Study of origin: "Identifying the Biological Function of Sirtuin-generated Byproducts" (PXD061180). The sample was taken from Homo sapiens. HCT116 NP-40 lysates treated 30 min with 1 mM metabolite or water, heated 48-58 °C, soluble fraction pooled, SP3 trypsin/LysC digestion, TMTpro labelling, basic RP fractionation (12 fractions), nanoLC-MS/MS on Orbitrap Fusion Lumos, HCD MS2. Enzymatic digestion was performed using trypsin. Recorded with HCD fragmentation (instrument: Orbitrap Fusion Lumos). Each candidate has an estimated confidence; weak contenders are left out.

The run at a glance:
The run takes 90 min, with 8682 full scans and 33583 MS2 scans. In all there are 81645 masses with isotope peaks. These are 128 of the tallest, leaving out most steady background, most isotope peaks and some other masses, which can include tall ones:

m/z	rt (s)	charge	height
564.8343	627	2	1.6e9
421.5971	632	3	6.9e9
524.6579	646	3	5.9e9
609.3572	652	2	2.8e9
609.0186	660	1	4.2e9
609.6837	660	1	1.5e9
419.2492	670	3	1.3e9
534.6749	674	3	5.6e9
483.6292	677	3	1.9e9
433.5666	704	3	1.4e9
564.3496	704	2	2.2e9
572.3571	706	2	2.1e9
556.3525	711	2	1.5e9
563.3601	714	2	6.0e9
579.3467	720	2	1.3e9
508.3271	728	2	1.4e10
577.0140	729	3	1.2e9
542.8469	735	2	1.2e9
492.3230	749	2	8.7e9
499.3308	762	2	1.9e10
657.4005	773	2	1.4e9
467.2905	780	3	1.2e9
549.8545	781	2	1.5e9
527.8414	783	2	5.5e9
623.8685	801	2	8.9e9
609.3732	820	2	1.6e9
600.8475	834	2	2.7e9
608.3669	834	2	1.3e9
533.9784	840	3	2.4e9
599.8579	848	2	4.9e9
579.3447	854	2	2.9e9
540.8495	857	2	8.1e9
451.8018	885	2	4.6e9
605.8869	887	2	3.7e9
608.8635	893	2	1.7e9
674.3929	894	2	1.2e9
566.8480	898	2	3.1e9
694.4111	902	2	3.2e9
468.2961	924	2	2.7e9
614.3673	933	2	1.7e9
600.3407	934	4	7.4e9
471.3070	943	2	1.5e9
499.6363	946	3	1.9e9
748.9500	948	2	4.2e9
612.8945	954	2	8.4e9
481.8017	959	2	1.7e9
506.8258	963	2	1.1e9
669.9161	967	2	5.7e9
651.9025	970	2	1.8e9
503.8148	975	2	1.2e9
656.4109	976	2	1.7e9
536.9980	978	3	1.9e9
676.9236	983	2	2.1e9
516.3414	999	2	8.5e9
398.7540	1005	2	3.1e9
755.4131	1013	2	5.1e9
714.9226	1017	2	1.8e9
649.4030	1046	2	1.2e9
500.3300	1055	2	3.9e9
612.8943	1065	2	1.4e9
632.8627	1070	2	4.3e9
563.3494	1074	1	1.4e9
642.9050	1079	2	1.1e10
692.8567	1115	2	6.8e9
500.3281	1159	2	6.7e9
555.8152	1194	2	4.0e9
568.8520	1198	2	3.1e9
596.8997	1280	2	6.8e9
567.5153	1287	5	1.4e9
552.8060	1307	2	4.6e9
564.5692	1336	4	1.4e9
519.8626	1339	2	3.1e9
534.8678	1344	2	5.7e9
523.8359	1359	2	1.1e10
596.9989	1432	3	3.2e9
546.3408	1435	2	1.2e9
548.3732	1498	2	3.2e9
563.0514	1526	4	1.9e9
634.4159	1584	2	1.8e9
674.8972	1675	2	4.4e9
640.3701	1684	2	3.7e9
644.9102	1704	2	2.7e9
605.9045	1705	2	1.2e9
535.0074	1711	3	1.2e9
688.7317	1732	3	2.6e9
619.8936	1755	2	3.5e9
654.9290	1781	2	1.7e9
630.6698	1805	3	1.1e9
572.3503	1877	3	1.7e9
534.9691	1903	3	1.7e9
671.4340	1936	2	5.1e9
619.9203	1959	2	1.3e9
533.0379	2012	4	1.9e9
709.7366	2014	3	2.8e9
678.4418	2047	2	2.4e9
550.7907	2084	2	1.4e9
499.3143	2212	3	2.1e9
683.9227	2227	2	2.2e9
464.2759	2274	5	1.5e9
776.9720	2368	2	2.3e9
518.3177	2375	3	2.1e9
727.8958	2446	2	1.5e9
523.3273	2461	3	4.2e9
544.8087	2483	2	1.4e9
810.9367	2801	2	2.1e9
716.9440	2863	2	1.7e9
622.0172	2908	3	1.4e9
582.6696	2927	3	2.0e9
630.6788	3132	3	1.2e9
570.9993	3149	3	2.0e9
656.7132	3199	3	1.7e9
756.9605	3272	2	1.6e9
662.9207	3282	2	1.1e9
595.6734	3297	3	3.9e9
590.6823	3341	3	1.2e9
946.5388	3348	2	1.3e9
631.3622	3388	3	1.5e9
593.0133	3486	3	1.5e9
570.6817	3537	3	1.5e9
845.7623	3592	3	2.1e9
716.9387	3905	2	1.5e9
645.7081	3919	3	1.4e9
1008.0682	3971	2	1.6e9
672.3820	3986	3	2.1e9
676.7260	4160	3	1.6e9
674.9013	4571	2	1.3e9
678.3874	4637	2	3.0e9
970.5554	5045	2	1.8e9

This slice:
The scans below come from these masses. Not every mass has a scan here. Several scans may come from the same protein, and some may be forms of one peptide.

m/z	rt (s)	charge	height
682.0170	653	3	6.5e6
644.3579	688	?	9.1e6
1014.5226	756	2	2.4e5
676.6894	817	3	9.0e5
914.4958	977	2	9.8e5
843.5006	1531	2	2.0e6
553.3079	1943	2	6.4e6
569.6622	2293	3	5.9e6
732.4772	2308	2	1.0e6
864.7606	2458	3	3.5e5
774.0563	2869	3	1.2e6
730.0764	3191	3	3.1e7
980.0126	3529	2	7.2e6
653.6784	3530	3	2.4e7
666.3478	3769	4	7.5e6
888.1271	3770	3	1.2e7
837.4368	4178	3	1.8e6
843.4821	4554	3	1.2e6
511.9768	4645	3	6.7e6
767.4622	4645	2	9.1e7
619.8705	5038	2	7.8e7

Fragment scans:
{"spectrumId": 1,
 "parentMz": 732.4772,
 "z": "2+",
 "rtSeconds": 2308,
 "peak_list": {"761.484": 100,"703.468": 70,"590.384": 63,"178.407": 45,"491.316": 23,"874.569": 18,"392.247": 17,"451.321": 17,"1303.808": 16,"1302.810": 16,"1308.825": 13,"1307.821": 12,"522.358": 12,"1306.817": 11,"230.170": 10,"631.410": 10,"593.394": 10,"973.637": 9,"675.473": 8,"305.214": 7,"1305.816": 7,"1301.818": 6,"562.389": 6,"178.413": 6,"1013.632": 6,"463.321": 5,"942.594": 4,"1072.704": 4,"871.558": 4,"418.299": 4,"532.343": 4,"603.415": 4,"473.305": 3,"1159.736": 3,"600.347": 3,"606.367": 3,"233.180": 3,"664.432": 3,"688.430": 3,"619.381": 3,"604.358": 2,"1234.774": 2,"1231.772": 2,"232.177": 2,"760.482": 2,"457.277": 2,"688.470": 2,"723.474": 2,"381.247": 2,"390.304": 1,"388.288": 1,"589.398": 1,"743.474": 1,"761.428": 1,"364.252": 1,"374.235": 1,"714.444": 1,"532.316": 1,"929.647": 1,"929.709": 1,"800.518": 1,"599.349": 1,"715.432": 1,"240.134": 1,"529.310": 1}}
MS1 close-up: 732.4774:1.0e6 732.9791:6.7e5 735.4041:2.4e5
Fragment assignments: int. PAA = 240.13, whole tag = 305.21, a1 = 364.25, y5^2 = 381.25, b1 = 392.25, y1 = 451.32, a2 = 463.32, b2-H2O = 473.31, b2 = 491.32, y2 = 522.36, a3 = 562.39, b3 = 590.38, y3 = 593.39, y4 = 664.43, a4 = 675.47, b4 = 703.47, parent-H2O^2 = 723.47, y5 = 761.48, b5 = 800.52, b6 = 871.56, y6 = 874.57, b7 = 942.59, y7 = 973.64, b8 = 1013.63, y8 = 1072.70
Peptide: (tmtpro)-SVVIPAAAK(tmtpro)
ID confidence: 0.99

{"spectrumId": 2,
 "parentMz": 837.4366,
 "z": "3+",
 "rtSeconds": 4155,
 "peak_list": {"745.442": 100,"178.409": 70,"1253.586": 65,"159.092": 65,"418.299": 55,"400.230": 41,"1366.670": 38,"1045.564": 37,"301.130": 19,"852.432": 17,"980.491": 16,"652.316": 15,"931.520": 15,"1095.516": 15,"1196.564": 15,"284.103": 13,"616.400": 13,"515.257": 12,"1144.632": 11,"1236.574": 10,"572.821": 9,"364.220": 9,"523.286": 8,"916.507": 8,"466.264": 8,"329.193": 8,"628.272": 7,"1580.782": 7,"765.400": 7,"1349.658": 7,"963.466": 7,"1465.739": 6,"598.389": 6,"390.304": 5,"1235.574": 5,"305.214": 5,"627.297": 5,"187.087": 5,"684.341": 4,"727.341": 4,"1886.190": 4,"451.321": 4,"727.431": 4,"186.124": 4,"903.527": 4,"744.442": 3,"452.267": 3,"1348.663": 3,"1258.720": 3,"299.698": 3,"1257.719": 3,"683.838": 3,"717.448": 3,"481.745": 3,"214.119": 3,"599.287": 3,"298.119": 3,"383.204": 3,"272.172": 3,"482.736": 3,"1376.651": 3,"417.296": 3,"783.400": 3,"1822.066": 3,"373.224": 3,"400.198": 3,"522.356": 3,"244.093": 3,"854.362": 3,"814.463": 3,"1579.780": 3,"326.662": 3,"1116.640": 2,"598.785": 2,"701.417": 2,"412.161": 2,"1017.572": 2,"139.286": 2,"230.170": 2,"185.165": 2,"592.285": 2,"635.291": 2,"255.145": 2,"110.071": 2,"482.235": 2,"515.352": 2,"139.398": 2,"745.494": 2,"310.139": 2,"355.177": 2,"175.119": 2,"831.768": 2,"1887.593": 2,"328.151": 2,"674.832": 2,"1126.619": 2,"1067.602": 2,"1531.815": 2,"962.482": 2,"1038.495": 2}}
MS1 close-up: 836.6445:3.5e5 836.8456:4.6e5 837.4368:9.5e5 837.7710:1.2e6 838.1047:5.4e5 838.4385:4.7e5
Fragment assignments: imm(H) = 110.07, imm(W) = 159.09, y1 = 175.12, int. NV-CO = 186.12, int. NV = 214.12, int. DQ = 244.09, y2-NH3 = 255.15, y2 = 272.17, int. WN = 301.13, whole tag = 305.21, int. PTE-H2O = 310.14, y6^2 = 326.66, int. PTE = 328.15, y3 = 329.19, y7^2 = 383.20, a1 = 390.30, int. WNV = 400.20, y4 = 400.23, b1 = 418.30, y9-H2O^2 = 481.75, y9-NH3^2 = 482.24, y5 = 515.26, b2 = 515.35, b3-H2O = 598.39, y11^2 = 598.79, y11^2 isotope = 599.29, b3 = 616.40, y12^2 = 627.30, int. PTEWN = 628.27, y6-NH3 = 635.29, y6 = 652.32, y13-H2O^2 = 674.83, y13^2 = 683.84, y13^2 isotope = 684.34, a4 = 717.45, int. PTEWNV = 727.34, b4-H2O = 727.43, b4 = 745.44, y7 = 765.40, parent-NH3^3 = 831.77, y8 = 852.43, a5 = 903.53, b5 = 931.52, y9-H2O = 962.48, y9-NH3 = 963.47, y9 = 980.49, a6 = 1017.57, y19-NH3^2 = 1038.50, b6 = 1045.56, y10 = 1095.52, a7 = 1116.64, b7-H2O = 1126.62, b7 = 1144.63, y11 = 1196.56, y12-H2O = 1235.57, y12 = 1253.59, b8 = 1257.72, b8 isotope = 1258.72, y13-H2O = 1348.66, y13 = 1366.67, y14 = 1465.74, y15 = 1579.78
Peptide: (tmtpro)-LPTEWNVLGTDQSLHDAGPR
ID confidence: 0.99

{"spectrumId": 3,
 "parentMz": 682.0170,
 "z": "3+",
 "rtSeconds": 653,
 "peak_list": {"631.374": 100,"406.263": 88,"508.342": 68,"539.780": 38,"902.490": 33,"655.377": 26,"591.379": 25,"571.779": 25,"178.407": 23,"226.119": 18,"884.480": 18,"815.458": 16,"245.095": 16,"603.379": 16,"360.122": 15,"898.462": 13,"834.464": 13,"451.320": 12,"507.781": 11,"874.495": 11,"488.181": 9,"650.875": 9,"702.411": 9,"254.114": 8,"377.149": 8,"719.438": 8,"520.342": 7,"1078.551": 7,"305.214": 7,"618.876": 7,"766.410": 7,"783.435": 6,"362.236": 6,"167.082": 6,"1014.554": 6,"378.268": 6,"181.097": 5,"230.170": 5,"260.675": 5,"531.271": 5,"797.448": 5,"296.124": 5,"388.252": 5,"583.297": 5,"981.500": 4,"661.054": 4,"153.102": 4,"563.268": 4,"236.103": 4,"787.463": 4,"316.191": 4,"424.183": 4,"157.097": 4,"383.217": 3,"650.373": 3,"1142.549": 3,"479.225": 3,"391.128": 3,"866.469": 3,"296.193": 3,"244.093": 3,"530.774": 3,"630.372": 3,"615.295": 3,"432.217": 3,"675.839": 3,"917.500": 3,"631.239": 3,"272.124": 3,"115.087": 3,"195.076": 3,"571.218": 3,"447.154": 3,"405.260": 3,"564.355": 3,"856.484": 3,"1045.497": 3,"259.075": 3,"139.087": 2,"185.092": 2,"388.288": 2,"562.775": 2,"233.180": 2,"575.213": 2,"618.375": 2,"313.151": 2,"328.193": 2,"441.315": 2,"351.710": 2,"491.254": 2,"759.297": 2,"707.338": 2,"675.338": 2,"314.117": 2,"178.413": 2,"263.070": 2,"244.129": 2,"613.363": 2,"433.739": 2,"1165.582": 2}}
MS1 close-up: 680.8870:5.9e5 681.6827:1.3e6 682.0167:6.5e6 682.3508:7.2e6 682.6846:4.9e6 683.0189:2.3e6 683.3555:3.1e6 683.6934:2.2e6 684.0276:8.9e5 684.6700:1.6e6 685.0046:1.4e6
Fragment assignments: int. PS-CO = 157.10, int. PS-H2O = 167.08, int. PS = 185.09, int. PQ = 226.12, int. DQ = 244.09, int. PM(ox) = 245.10, int. PSS-H2O = 254.11, int. M(ox)D = 263.07, int. PSS = 272.12, y3-CH4SO^2 = 296.19, whole tag = 305.21, int. QPS = 313.15, y3^2 = 328.19, int. PM(ox)D = 360.12, a1 = 378.27, int. M(ox)DQ = 391.13, b1 = 406.26, int. SPM(ox)D = 447.15, y1 = 451.32, int. PM(ox)DQ = 488.18, y2 = 508.34, y7-CH4SO^2 = 539.78, y7-H2O^2 = 562.78, y7-NH3^2 = 563.27, y7^2 = 571.78, y8-CH4SO^2 = 583.30, y3-CH4SO = 591.38, a3 = 603.38, b3-H2O = 613.36, y8^2 = 615.30, int. PSSPM(ox)D = 631.24, b3 = 631.37, y3 = 655.38, y10-CH4SO^2 = 675.34, y10-CH4SO^2 isotope = 675.84, y10^2 = 707.34, y4-CH4SO = 719.44, y4-NH3 = 766.41, y4 = 783.44, a5 = 787.46, b5-H2O = 797.45, b5 = 815.46, y5-CH4SO = 834.46, a6 = 874.50, b6-H2O = 884.48, y5 = 898.46, b6 = 902.49, y6-CH4SO = 981.50, y6 = 1045.50, y7-CH4SO = 1078.55, y7 = 1142.55, y8-CH4SO = 1165.58
Peptide: (tmtpro)-TPQPSSPM(ox)DQM(ox)GK(tmtpro)
ID confidence: 0.99

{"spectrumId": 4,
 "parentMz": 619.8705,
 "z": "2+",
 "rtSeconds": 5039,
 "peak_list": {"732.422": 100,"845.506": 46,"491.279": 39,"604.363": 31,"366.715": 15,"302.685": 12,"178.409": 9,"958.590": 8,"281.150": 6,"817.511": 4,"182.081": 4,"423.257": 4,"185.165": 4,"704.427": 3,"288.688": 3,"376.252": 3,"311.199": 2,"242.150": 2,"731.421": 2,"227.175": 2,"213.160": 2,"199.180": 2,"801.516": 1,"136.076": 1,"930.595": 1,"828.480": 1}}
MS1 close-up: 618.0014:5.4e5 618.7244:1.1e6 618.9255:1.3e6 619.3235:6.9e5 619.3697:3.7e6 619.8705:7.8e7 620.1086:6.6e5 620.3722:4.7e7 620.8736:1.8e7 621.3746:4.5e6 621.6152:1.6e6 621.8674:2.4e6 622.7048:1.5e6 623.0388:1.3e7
Fragment assignments: imm(Y) = 136.08, y1 = 182.08, int. LV-CO = 185.17, int. LL-CO = 199.18, int. LV = 213.16, int. LL = 227.18, int. IQ = 242.15, y2 = 281.15, b1 = 376.25, b2 = 491.28, b3 = 604.36, a4 = 704.43, b4 = 732.42, a5 = 817.51, b5-NH3 = 828.48, b5 = 845.51, a6 = 930.60, b6 = 958.59
Peptide: (tmtpro)-ADIQLLVY
ID confidence: 0.99

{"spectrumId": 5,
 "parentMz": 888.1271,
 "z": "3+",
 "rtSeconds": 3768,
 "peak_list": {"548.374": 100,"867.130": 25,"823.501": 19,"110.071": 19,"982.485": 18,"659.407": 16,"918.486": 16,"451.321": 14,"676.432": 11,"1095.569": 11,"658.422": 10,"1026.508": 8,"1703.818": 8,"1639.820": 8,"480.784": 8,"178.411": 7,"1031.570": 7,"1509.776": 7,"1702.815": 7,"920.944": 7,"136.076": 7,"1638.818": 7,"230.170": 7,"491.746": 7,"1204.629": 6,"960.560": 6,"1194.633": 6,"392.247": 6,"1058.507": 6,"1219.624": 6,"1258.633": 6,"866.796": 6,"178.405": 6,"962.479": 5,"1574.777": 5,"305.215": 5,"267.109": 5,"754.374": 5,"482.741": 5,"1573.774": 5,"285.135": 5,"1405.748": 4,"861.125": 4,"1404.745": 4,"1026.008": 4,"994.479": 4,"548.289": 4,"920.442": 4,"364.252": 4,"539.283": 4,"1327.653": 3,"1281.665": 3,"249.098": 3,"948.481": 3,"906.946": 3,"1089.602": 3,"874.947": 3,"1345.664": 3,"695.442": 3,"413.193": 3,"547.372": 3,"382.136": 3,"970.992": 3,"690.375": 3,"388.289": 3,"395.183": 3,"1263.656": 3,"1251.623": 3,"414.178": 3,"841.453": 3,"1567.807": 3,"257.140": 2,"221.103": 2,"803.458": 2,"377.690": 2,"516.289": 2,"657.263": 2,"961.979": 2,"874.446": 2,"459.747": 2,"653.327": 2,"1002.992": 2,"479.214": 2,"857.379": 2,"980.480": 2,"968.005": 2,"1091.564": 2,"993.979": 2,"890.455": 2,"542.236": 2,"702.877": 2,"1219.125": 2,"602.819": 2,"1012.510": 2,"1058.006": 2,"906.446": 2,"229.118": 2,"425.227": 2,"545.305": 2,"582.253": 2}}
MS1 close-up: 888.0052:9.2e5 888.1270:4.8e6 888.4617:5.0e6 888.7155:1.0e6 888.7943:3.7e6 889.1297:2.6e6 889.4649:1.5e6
Fragment assignments: imm(H) = 110.07, imm(Y) = 136.08, int. LD = 229.12, int. EH-H2O = 249.10, int. HF-CO = 257.14, int. EH = 267.11, int. HF = 285.14, whole tag = 305.22, a1 = 364.25, int. DEH = 382.14, b1 = 392.25, int. HFQ = 413.19, int. EHF = 414.18, y1 = 451.32, int. DLYS = 479.21, y5^2 = 480.78, b2 = 539.28, int. EHFQ = 542.24, y6^2 = 545.31, y2 = 548.37, y7^2 = 602.82, b4 = 653.33, y3-H2O = 658.42, y3-NH3 = 659.41, y3 = 676.43, b5-CH4SO = 690.38, y9^2 = 702.88, b5 = 754.37, b6-CH4SO = 803.46, y4 = 823.50, parent-CH4SO^3 = 866.80, b7-CH4SO = 918.49, b14^2 = 920.44, b14^2 isotope = 920.94, y5 = 960.56, b7 = 982.49, b15^2 = 993.98, b15^2 isotope = 994.48, b8-CH4SO = 1031.57, b16^2 = 1058.01, y6 = 1089.60, b8 = 1095.57, b9-CH4SO = 1194.63, y7 = 1204.63, b9 = 1258.63, b10-CH4SO = 1281.67, b10-H2O = 1327.65, b10 = 1345.66, y9 = 1404.75, y9 isotope = 1405.75, b12-CH4SO = 1509.78, y10 = 1567.81, b12 = 1573.77, b12 isotope = 1574.78, b13-CH4SO = 1638.82, b13-CH4SO isotope = 1639.82, b13 = 1702.82, b13 isotope = 1703.82
Peptide: (tmtpro)-SM(ox)GGTLDLYSIDEHFQPK(tmtpro)
ID confidence: 0.99

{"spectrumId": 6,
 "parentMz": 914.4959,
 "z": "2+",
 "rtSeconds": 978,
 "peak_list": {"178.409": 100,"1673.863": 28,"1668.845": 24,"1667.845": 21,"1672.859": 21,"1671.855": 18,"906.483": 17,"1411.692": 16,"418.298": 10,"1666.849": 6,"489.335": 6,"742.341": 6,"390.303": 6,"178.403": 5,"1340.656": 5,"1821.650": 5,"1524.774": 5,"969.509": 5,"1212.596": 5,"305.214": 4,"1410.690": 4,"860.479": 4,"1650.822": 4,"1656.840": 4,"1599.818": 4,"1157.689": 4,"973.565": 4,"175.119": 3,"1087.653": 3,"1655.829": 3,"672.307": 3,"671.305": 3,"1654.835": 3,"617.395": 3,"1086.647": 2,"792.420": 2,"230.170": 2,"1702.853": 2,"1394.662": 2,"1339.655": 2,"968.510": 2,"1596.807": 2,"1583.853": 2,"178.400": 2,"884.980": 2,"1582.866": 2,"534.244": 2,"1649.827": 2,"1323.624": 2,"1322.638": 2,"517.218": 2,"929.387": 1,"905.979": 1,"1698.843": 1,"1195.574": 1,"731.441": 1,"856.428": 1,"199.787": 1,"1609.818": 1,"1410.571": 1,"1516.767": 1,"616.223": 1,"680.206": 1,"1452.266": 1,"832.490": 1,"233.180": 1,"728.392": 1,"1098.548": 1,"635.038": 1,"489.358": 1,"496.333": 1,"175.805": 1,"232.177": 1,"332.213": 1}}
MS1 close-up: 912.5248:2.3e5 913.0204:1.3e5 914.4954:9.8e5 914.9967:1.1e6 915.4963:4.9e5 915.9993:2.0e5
Fragment assignments: y1 = 175.12, whole tag = 305.21, a1 = 390.30, b1 = 418.30, b2 = 489.34, y4-NH3 = 517.22, y4 = 534.24, b3 = 617.40, y5 = 671.31, b4 = 731.44, y6 = 742.34, a5 = 832.49, b5 = 860.48, parent-NH3^2 = 905.98, y8 = 968.51, b6 = 973.57, b7 = 1086.65, b7 isotope = 1087.65, b8 = 1157.69, y11-NH3 = 1322.64, y11 = 1339.66, y12 = 1410.69
Peptide: (tmtpro)-LAQNELIAHC(cam)QAR
ID confidence: 0.99

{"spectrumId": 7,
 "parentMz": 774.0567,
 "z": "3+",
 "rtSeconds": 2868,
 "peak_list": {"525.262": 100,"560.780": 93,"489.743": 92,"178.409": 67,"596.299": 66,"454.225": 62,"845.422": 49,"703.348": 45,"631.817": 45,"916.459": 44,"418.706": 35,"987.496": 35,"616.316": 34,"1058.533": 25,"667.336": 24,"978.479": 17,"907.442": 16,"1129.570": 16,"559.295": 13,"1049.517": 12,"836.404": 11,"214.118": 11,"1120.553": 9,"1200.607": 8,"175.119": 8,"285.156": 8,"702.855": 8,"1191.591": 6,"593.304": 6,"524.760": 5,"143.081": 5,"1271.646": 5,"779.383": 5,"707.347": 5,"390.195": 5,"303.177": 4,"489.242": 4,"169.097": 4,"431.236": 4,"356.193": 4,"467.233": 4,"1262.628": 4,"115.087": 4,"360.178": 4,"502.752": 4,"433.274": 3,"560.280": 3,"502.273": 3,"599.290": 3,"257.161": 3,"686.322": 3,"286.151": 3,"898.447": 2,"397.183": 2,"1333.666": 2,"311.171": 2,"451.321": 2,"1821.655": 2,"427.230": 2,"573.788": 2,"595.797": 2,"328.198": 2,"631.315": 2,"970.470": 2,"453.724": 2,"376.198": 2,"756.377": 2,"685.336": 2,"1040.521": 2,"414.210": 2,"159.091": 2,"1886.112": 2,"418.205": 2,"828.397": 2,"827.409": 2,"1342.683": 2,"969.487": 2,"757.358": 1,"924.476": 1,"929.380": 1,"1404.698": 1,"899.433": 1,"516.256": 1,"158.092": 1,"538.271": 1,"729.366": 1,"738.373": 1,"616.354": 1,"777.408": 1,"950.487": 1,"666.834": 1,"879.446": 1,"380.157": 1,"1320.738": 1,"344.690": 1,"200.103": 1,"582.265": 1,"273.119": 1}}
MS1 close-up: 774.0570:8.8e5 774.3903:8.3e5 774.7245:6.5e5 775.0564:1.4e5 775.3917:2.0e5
Fragment assignments: y1-NH3 = 158.09, imm(W) = 159.09, y1 = 175.12, int. GAA = 200.10, int. AAA = 214.12, int. ASGG = 273.12, int. AAAA = 285.16, y2-NH3 = 286.15, y2 = 303.18, y3-NH3 = 414.21, y3 = 431.24, b1 = 433.27, y4 = 502.27, y5 = 559.30, b2 = 593.30, y6-NH3 = 599.29, y6 = 616.32, y7-H2O = 685.34, y7-NH3 = 686.32, y7 = 703.35, y8-H2O = 756.38, y8-NH3 = 757.36, b3 = 779.38, y9-H2O = 827.41, y9-NH3 = 828.40, b4 = 836.40, y9 = 845.42, a5 = 879.45, y10-H2O = 898.45, y10-NH3 = 899.43, b5 = 907.44, y10 = 916.46, a6 = 950.49, y11-H2O = 969.49, y11-NH3 = 970.47, b6 = 978.48, y11 = 987.50, y12-H2O = 1040.52, b7 = 1049.52, y12 = 1058.53, b8 = 1120.55, y13 = 1129.57, b9 = 1191.59, y14 = 1200.61, b10 = 1262.63, y15 = 1271.65, b11 = 1333.67, y16 = 1342.68, b12 = 1404.70
Peptide: (tmtpro)-QC(cam)WGAAAAAAAAAAASGGAQQR
ID confidence: 0.99

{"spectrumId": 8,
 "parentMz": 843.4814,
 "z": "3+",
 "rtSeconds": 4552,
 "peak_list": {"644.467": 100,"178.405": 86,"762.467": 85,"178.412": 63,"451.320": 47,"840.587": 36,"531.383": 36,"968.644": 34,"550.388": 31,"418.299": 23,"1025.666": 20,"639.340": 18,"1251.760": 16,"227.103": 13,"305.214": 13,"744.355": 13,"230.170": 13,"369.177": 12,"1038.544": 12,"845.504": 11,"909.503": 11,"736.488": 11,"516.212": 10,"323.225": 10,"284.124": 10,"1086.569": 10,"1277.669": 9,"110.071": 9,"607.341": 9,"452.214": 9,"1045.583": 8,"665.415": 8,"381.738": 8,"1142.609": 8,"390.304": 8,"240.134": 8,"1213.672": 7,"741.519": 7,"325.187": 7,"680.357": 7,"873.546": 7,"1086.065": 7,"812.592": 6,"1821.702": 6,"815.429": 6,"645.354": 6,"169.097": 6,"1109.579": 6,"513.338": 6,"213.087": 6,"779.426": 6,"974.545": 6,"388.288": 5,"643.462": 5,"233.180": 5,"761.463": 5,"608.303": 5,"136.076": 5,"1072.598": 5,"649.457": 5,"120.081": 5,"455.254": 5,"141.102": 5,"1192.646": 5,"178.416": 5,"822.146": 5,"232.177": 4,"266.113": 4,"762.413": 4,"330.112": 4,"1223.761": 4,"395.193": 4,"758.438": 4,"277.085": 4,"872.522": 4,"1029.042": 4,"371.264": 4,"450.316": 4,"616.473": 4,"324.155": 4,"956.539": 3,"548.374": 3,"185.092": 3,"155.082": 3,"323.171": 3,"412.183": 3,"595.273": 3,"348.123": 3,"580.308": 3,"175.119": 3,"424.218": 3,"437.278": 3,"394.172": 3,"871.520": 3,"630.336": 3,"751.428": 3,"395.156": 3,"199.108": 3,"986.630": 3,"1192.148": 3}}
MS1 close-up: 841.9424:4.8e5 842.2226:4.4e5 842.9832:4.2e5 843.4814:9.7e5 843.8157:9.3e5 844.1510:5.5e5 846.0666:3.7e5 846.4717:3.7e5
Fragment assignments: int. PA-CO = 141.10, int. GP = 155.08, int. PA = 169.10, int. PD-CO = 185.09, int. PE-CO = 199.11, int. PD = 213.09, int. PE = 227.10, int. PAA = 240.13, int. GPE-H2O = 266.11, int. EM(ox) = 277.09, int. GPE = 284.12, whole tag = 305.21, int. PEP = 324.16, int. PVQ = 325.19, int. AEM(ox)-H2O = 330.11, int. AEM(ox) = 348.12, int. EPAA = 369.18, y4^2 = 381.74, a1 = 390.30, int. PEPA = 395.19, int. QGPE = 412.18, b1 = 418.30, y1 = 451.32, y5^2 = 455.25, int. PAAEM(ox) = 516.21, b2 = 531.38, y2 = 550.39, int. PEPAAE = 595.27, y9-CH4SO^2 = 607.34, int. PVQGPE = 608.30, a3 = 616.47, y9-H2O^2 = 630.34, y9^2 = 639.34, b3 = 644.47, y3 = 665.42, b4 = 741.52, y4 = 762.47, a5 = 812.59, parent-CH4SO^3 = 822.15, b5 = 840.59, y5-CH4SO = 845.50, y5 = 909.50, b6 = 968.64, y6-CH4SO = 974.55, b7 = 1025.67, y6 = 1038.54, y7-CH4SO = 1045.58, y7 = 1109.58, y9-CH4SO = 1213.67, a9 = 1223.76, b9 = 1251.76, y9 = 1277.67
Peptide: (tmtpro)-IILPVQGPEPAAEM(ox)PDVK(tmtpro)
ID confidence: 0.99

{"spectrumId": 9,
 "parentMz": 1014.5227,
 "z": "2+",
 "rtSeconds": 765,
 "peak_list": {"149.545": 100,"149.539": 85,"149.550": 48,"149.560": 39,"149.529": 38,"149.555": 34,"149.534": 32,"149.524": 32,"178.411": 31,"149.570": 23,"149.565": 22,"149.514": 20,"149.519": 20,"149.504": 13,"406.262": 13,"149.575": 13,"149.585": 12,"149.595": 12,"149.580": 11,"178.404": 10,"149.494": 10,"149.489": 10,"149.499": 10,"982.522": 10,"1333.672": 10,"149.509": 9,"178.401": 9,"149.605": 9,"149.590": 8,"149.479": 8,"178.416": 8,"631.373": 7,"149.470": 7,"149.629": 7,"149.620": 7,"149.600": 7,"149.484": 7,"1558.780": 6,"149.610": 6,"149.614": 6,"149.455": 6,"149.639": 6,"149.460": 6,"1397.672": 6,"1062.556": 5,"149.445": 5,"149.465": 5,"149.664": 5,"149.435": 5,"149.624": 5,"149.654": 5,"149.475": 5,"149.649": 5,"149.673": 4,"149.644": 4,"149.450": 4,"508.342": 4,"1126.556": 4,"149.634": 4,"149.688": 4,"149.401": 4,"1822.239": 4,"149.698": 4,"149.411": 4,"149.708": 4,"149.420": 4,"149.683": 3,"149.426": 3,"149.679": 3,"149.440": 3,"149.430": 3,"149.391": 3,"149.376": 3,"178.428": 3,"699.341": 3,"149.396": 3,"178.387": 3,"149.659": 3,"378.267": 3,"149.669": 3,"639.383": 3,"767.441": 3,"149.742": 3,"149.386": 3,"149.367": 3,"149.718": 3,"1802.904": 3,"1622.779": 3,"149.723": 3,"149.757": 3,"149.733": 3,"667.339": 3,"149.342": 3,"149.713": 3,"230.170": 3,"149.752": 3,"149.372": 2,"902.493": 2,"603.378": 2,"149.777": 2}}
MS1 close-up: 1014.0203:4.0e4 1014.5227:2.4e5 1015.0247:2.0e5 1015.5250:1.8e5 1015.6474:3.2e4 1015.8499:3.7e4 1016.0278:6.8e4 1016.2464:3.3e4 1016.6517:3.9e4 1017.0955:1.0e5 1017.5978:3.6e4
Relative to scan 3, this peptide measures about 16.00 Da lighter. Shared peaks include scan 3's b1, b3, b6 and y2. Moved by the same mass, divided by the ion's charge: that scan's y3 to 639.38, y4 to 767.44, y7 to 1126.56, y10^2 to 699.34.
Fragment assignments: a1 = 378.27, b1 = 406.26, y2 = 508.34, a3 = 603.38, b3 = 631.37, y3 = 639.38, y10-CH4SO^2 = 667.34, y10^2 = 699.34, y4 = 767.44, b6 = 902.49, b7-NH3 = 982.52, y7-CH4SO = 1062.56, y7 = 1126.56, y10-CH4SO = 1333.67, y10 = 1397.67, y12-CH4SO = 1558.78, y12 = 1622.78
Peptide: (tmtpro)-TPQPSSPM(ox)DQMGK(tmtpro)
ID confidence: 0.90

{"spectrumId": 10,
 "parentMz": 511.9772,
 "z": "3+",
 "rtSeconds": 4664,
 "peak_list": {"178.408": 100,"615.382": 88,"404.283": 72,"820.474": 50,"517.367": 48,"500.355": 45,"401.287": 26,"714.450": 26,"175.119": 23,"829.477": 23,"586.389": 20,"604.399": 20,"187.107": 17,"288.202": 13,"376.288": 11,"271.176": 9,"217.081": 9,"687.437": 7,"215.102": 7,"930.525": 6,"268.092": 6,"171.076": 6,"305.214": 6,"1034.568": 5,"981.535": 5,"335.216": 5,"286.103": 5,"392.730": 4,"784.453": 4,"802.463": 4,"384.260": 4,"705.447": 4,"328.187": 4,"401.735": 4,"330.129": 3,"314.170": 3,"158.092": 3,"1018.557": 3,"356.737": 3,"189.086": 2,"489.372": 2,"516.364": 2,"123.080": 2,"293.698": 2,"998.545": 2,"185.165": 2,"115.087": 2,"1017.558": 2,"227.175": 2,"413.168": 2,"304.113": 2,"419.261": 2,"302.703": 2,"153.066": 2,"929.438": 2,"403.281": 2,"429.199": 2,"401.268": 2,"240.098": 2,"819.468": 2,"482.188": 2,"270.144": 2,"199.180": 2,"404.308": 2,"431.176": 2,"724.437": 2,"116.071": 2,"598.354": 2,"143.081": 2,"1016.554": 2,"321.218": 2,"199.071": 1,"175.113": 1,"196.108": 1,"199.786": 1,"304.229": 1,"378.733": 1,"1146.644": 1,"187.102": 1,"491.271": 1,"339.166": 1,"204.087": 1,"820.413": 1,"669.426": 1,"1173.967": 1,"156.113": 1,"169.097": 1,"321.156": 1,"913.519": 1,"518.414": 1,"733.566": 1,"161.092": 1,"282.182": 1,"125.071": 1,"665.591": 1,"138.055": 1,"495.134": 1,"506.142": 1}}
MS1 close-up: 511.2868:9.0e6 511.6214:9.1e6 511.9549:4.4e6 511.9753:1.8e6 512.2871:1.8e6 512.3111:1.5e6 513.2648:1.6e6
Fragment assignments: y1-NH3 = 158.09, int. ST-CO = 161.09, int. ST-H2O = 171.08, y1 = 175.12, int. DV-CO = 187.11, int. ST = 189.09, int. TD-H2O = 199.07, int. IL-CO = 199.18, int. DV = 215.10, int. TD = 217.08, int. IL = 227.18, y2-NH3 = 271.18, int. STD-H2O = 286.10, y2 = 288.20, int. STD = 304.11, whole tag = 305.21, int. VDV = 314.17, int. DVI = 328.19, int. DVD = 330.13, a1 = 376.29, y3-NH3 = 384.26, y3 = 401.29, b1 = 404.28, int. DVDV = 429.20, int. TDVD = 431.18, a2 = 489.37, y4 = 500.36, b2 = 517.37, b3-H2O = 586.39, y5-NH3 = 598.35, b3 = 604.40, y5 = 615.38, b4-H2O = 687.44, b4 = 705.45, y6 = 714.45, b5-H2O = 802.46, b5 = 820.47, y7 = 829.48, y8 = 930.53, b7-H2O = 1016.55, y9 = 1017.56, b7 = 1034.57
Peptide: (tmtpro)-VLSTDVDVILR
ID confidence: 0.99

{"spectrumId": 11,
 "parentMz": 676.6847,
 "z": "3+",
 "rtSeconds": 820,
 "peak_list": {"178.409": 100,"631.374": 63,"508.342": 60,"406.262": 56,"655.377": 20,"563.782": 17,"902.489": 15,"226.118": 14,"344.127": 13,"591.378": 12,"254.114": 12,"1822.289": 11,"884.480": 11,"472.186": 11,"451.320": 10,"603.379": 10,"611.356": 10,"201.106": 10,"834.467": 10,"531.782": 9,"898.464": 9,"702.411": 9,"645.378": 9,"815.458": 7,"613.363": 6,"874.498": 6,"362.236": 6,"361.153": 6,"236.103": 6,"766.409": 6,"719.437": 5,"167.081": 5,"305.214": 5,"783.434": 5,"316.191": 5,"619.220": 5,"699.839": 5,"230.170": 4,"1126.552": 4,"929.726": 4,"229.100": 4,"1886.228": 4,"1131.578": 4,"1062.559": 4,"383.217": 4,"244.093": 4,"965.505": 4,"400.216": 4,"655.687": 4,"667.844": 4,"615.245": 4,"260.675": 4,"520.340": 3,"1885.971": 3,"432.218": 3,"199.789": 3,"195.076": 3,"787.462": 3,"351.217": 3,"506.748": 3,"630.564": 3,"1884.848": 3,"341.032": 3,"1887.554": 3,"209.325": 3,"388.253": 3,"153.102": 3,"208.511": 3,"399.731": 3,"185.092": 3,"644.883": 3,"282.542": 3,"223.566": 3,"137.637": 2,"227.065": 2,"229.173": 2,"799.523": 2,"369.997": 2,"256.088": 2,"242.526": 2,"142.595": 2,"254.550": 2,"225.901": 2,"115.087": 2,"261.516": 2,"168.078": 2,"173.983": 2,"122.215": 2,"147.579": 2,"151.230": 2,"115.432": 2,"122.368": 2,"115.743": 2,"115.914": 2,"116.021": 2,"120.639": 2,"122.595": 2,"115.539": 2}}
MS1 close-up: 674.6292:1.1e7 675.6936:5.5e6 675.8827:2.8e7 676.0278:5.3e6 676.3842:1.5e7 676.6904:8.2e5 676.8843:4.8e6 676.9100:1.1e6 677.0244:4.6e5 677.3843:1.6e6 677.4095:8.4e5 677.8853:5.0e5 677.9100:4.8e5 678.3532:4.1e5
Same neutral mass as scan 9, in a different charge state. A modification may sit on another residue here, which would move the fragments between the two sites. The peaks in common include scan 9's b1, b3, b6, y2 and y7.
Fragment assignments: int. PS-H2O = 167.08, int. PS = 185.09, int. PM-CO = 201.11, int. PQ = 226.12, int. PM = 229.10, int. DQ = 244.09, whole tag = 305.21, int. PMD = 344.13, b1 = 406.26, y1 = 451.32, int. PMDQ = 472.19, y2 = 508.34, y7-CH4SO^2 = 531.78, y7^2 = 563.78, y3-CH4SO = 591.38, a3 = 603.38, b3-H2O = 613.36, int. PSSPMD = 615.25, int. PMDQM(ox) = 619.22, b3 = 631.37, y3 = 655.38, y4-CH4SO = 719.44, y4-NH3 = 766.41, y4 = 783.43, a5 = 787.46, b5 = 815.46, y5-CH4SO = 834.47, a6 = 874.50, b6-H2O = 884.48, y5 = 898.46, b6 = 902.49, y6-CH4SO = 965.51, y7-CH4SO = 1062.56, y7 = 1126.55
Peptide: (tmtpro)-TPQPSSPMDQM(ox)GK(tmtpro)
ID confidence: 0.99

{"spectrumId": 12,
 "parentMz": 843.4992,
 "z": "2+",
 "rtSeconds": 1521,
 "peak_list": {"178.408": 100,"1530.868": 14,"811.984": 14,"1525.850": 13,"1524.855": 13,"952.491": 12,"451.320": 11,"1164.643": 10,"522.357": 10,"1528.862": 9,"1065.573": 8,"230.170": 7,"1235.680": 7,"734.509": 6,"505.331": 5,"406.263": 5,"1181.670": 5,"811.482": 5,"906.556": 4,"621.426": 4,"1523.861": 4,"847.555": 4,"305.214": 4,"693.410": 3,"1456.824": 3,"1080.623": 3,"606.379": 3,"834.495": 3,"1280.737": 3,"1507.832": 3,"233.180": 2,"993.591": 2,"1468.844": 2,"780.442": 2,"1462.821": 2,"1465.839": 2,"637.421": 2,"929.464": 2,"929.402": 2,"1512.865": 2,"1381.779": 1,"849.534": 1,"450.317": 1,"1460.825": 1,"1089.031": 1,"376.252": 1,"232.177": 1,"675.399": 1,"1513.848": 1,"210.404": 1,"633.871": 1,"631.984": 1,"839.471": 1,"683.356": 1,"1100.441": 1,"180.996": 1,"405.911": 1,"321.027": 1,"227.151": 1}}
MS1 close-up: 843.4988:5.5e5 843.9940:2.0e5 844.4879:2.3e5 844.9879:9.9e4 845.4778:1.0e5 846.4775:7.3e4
Fragment assignments: whole tag = 305.21, b1 = 406.26, y1 = 451.32, b2 = 505.33, y2 = 522.36, b3 = 606.38, y3 = 621.43, b4-H2O = 675.40, b4 = 693.41, y4 = 734.51, b5 = 780.44, parent-H2O^2 = 834.50, y5 = 849.53, y6 = 906.56, b7 = 952.49, y7 = 993.59, b8 = 1065.57, y8 = 1080.62, b9 = 1164.64, y9 = 1181.67, b10 = 1235.68, y10 = 1280.74
Peptide: (tmtpro)-TVTSSGDLVAK(tmtpro)
ID confidence: 0.99

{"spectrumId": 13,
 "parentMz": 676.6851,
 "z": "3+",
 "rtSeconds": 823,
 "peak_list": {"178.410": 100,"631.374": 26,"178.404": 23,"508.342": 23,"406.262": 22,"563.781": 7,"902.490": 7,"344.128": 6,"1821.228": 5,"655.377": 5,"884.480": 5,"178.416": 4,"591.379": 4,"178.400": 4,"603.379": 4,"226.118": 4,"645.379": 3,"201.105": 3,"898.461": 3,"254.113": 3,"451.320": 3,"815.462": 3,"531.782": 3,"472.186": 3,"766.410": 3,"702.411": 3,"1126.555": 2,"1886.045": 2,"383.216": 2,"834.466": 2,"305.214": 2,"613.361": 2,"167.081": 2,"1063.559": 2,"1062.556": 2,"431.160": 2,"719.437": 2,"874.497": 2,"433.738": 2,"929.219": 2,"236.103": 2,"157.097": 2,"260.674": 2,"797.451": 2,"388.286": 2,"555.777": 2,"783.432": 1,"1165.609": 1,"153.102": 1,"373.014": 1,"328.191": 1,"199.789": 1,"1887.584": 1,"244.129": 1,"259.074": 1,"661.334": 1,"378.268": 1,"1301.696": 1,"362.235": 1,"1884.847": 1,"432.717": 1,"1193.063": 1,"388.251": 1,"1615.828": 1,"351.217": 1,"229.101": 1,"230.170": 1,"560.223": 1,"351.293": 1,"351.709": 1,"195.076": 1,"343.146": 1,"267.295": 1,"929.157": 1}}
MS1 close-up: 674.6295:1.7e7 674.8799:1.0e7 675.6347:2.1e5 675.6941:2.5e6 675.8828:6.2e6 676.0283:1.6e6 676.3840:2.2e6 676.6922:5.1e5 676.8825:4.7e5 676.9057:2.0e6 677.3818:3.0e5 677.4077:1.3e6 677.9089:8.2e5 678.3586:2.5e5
The same precursor as scan 11 and at about the same time. The peaks in common include scan 11's b6, y1, y2, y3, y4, y5, y7 and y7^2.
Fragment assignments: whole tag = 305.21, y3^2 = 328.19, int. PMD = 344.13, a1 = 378.27, b1 = 406.26, int. SPMD = 431.16, y1 = 451.32, int. PMDQ = 472.19, y2 = 508.34, y7-CH4SO^2 = 531.78, y7^2 = 563.78, y3-CH4SO = 591.38, a3 = 603.38, b3-H2O = 613.36, b3 = 631.37, y3 = 655.38, y4-CH4SO = 719.44, y4-NH3 = 766.41, y4 = 783.43, b5-H2O = 797.45, b5 = 815.46, y5-CH4SO = 834.47, a6 = 874.50, b6-H2O = 884.48, y5 = 898.46, b6 = 902.49, y7-CH4SO = 1062.56, y7-CH4SO isotope = 1063.56, y7 = 1126.56
Peptide: (tmtpro)-TPQPSSPMDQM(ox)GK(tmtpro)
ID confidence: 0.99

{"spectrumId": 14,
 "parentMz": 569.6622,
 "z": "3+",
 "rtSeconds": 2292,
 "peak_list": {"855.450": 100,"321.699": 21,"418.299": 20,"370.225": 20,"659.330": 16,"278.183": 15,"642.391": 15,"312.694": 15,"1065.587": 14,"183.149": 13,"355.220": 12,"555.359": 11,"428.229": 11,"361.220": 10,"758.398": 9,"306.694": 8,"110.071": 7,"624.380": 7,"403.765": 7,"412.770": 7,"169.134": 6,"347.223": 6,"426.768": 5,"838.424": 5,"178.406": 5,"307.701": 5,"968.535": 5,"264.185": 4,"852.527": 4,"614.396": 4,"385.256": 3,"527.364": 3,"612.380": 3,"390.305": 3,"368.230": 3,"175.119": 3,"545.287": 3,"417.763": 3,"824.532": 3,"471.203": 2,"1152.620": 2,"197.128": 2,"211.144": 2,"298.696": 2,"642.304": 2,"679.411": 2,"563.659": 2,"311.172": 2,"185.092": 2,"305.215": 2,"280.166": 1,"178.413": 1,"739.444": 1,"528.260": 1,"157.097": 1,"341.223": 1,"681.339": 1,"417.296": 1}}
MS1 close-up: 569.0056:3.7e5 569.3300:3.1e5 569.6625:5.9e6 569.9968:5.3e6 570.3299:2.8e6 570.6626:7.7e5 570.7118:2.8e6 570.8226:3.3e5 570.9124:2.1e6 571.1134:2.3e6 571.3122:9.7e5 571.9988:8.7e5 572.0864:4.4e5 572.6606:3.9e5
Fragment assignments: imm(H) = 110.07, int. SP-CO = 157.10, int. PV-CO = 169.13, y1 = 175.12, int. PI-CO = 183.15, int. SP = 185.09, int. PV = 197.13, int. PI = 211.14, b2^2 = 278.18, whole tag = 305.22, int. PVN = 311.17, b3-H2O^2 = 312.69, b3^2 = 321.70, b4-H2O^2 = 361.22, y3-NH3 = 368.23, b4^2 = 370.23, y3 = 385.26, a1 = 390.31, b5-H2O^2 = 417.76, b1 = 418.30, b5^2 = 426.77, y7^2 = 428.23, int. PVNC(cam) = 471.20, a2 = 527.36, y4-NH3 = 528.26, y4 = 545.29, b2 = 555.36, parent-H2O^3 = 563.66, a3 = 614.40, b3-H2O = 624.38, y5-NH3 = 642.30, b3 = 642.39, y5 = 659.33, int. PIPVNC(cam) = 681.34, b4 = 739.44, y6 = 758.40, a5 = 824.53, y7-NH3 = 838.42, b5 = 852.53, y7 = 855.45, y8 = 968.54, y9 = 1065.59, y10 = 1152.62
Peptide: (tmtpro)-LHSPIPVNC(cam)PIR
ID confidence: 0.99

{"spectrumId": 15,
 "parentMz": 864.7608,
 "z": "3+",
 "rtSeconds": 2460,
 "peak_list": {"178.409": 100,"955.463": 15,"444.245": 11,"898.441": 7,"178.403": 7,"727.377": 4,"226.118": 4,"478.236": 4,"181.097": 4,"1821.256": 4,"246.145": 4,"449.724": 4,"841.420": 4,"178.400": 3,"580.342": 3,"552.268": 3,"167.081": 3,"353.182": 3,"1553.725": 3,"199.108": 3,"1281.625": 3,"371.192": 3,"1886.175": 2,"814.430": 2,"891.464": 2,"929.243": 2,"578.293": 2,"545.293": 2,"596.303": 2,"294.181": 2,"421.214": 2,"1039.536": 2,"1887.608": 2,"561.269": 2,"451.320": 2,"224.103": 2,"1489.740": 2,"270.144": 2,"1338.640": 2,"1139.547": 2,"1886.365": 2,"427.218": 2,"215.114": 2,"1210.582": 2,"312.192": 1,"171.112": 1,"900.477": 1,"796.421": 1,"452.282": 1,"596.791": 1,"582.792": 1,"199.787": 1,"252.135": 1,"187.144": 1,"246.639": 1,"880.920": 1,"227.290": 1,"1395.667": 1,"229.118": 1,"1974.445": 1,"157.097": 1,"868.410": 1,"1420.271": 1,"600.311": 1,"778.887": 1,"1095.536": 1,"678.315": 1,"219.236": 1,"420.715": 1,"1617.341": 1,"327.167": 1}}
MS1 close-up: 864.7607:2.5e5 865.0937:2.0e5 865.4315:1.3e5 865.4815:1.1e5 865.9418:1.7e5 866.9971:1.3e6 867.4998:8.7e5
Fragment assignments: y2-NH3 = 229.12, y2 = 246.15, int. PTA-H2O = 252.14, int. PTA = 270.14, int. PTL-H2O = 294.18, int. PTL = 312.19, int. TPQ = 327.17, int. PTAT = 371.19, y4-NH3 = 427.22, y4 = 444.25, b1 = 452.28, y5 = 545.29, b3 = 580.34, int. PQPTAT = 596.30, b4 = 727.38, y8-H2O = 796.42, y8 = 814.43, b6 = 841.42, b8-CH4SO = 891.46, b7 = 898.44, b8 = 955.46, y10 = 1039.54, b10 = 1139.55, b11 = 1210.58, b12 = 1281.63, b13 = 1338.64, b14 = 1395.67, b16-CH4SO = 1489.74, b16 = 1553.73
Peptide: (tmtpro)-FGAM(ox)GGGGPSAAGGGTPQPTATPTLN
ID confidence: 0.99

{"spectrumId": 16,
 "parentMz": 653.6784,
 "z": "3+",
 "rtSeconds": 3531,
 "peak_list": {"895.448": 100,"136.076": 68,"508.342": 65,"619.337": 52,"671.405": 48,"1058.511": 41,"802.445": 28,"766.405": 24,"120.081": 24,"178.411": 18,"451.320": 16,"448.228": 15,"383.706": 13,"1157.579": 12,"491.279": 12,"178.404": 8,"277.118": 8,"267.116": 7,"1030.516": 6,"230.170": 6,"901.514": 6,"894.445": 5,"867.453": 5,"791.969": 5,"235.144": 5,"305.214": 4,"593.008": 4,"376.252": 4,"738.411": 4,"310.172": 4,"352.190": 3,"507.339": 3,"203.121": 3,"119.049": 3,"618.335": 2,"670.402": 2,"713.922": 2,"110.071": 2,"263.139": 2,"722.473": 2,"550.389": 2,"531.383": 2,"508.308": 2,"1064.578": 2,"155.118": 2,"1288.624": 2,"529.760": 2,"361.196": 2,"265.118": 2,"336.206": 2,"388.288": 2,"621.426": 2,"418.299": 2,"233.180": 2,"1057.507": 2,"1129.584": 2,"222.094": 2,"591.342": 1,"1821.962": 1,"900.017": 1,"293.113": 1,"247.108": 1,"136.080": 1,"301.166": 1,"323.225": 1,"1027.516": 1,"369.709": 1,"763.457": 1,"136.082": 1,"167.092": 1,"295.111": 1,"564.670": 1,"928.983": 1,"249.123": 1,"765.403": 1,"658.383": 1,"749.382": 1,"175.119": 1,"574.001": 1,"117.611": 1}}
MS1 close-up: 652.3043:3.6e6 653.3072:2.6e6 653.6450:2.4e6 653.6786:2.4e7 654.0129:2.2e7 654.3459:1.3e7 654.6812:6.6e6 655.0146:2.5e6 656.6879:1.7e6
Fragment assignments: imm(F) = 120.08, imm(Y) = 136.08, int. YV-CO = 235.14, int. FE-CO = 249.12, int. YV = 263.14, int. EY-CO = 265.12, int. MY-CO = 267.12, int. FE = 277.12, int. EY = 293.11, int. MY = 295.11, whole tag = 305.21, y3^2 = 336.21, b1 = 376.25, y1 = 451.32, b2 = 491.28, y2 = 508.34, a3 = 591.34, b3 = 619.34, y3 = 671.41, a4 = 738.41, b4-NH3 = 749.38, b4 = 766.41, y4 = 802.45, a5 = 867.45, b5 = 895.45, y5 = 901.51, a6 = 1030.52, b6 = 1058.51, y6 = 1064.58, a7 = 1129.58, b7 = 1157.58, b8 = 1288.62
Peptide: (tmtpro)-ADQFEYVMYGK(tmtpro)
ID confidence: 0.99

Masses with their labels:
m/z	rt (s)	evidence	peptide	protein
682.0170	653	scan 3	(tmtpro)-TPQPSSPM(ox)DQM(ox)GK(tmtpro)	ARID1A
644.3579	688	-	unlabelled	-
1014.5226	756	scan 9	(tmtpro)-TPQPSSPM(ox)DQMGK(tmtpro)	ARID1A
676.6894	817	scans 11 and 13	(tmtpro)-TPQPSSPMDQM(ox)GK(tmtpro)	ARID1A
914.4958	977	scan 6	(tmtpro)-LAQNELIAHC(cam)QAR	AKR1A1
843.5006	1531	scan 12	(tmtpro)-TVTSSGDLVAK(tmtpro)	AKAP13
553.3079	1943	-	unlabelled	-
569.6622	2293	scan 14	(tmtpro)-LHSPIPVNC(cam)PIR	ABHD10
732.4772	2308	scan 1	(tmtpro)-SVVIPAAAK(tmtpro)	AKAP13
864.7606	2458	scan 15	(tmtpro)-FGAM(ox)GGGGPSAAGGGTPQPTATPTLN	ARID1A
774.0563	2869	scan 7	(tmtpro)-QC(cam)WGAAAAAAAAAAASGGAQQR	ARID1A
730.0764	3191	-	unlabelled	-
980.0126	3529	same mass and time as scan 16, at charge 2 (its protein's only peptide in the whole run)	(tmtpro)-ADQFEYVMYGK(tmtpro)	POLR2H (rests on one peptide)
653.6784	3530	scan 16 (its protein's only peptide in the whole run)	(tmtpro)-ADQFEYVMYGK(tmtpro)	POLR2H (rests on one peptide)
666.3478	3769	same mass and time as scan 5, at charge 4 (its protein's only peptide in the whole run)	(tmtpro)-SM(ox)GGTLDLYSIDEHFQPK(tmtpro)	OGFOD1 (rests on one peptide)
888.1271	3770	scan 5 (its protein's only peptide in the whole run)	(tmtpro)-SM(ox)GGTLDLYSIDEHFQPK(tmtpro)	OGFOD1 (rests on one peptide)
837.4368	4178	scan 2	(tmtpro)-LPTEWNVLGTDQSLHDAGPR	AKAP13
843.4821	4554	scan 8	(tmtpro)-IILPVQGPEPAAEM(ox)PDVK(tmtpro)	AKAP13
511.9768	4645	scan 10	(tmtpro)-VLSTDVDVILR	ABHD10
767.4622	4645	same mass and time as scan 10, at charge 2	(tmtpro)-VLSTDVDVILR	ABHD10
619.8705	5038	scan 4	(tmtpro)-ADIQLLVY	ABHD10

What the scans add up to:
- Scans 1, 2, 8 and 12: 4 peptides of A-kinase anchor protein 13 (AKAP13, Q12802). These scans cover residues 145-164, 586-594, 671-681 and 1335-1352 of its 2813 residues.
- Scans 3, 7, 9, 11, 13 and 15: 3 peptides of AT-rich interactive domain-containing protein 1A (ARID1A, O14497). These scans cover residues 271-296, 335-356 and 377-389 of its 2285 residues.
- Scans 4, 10 and 14: 3 peptides of Palmitoyl-protein thioesterase ABHD10, mitochondrial (ABHD10, Q9NUJ1). These scans cover residues 231-242, 264-274 and 285-292 of its 306 residues.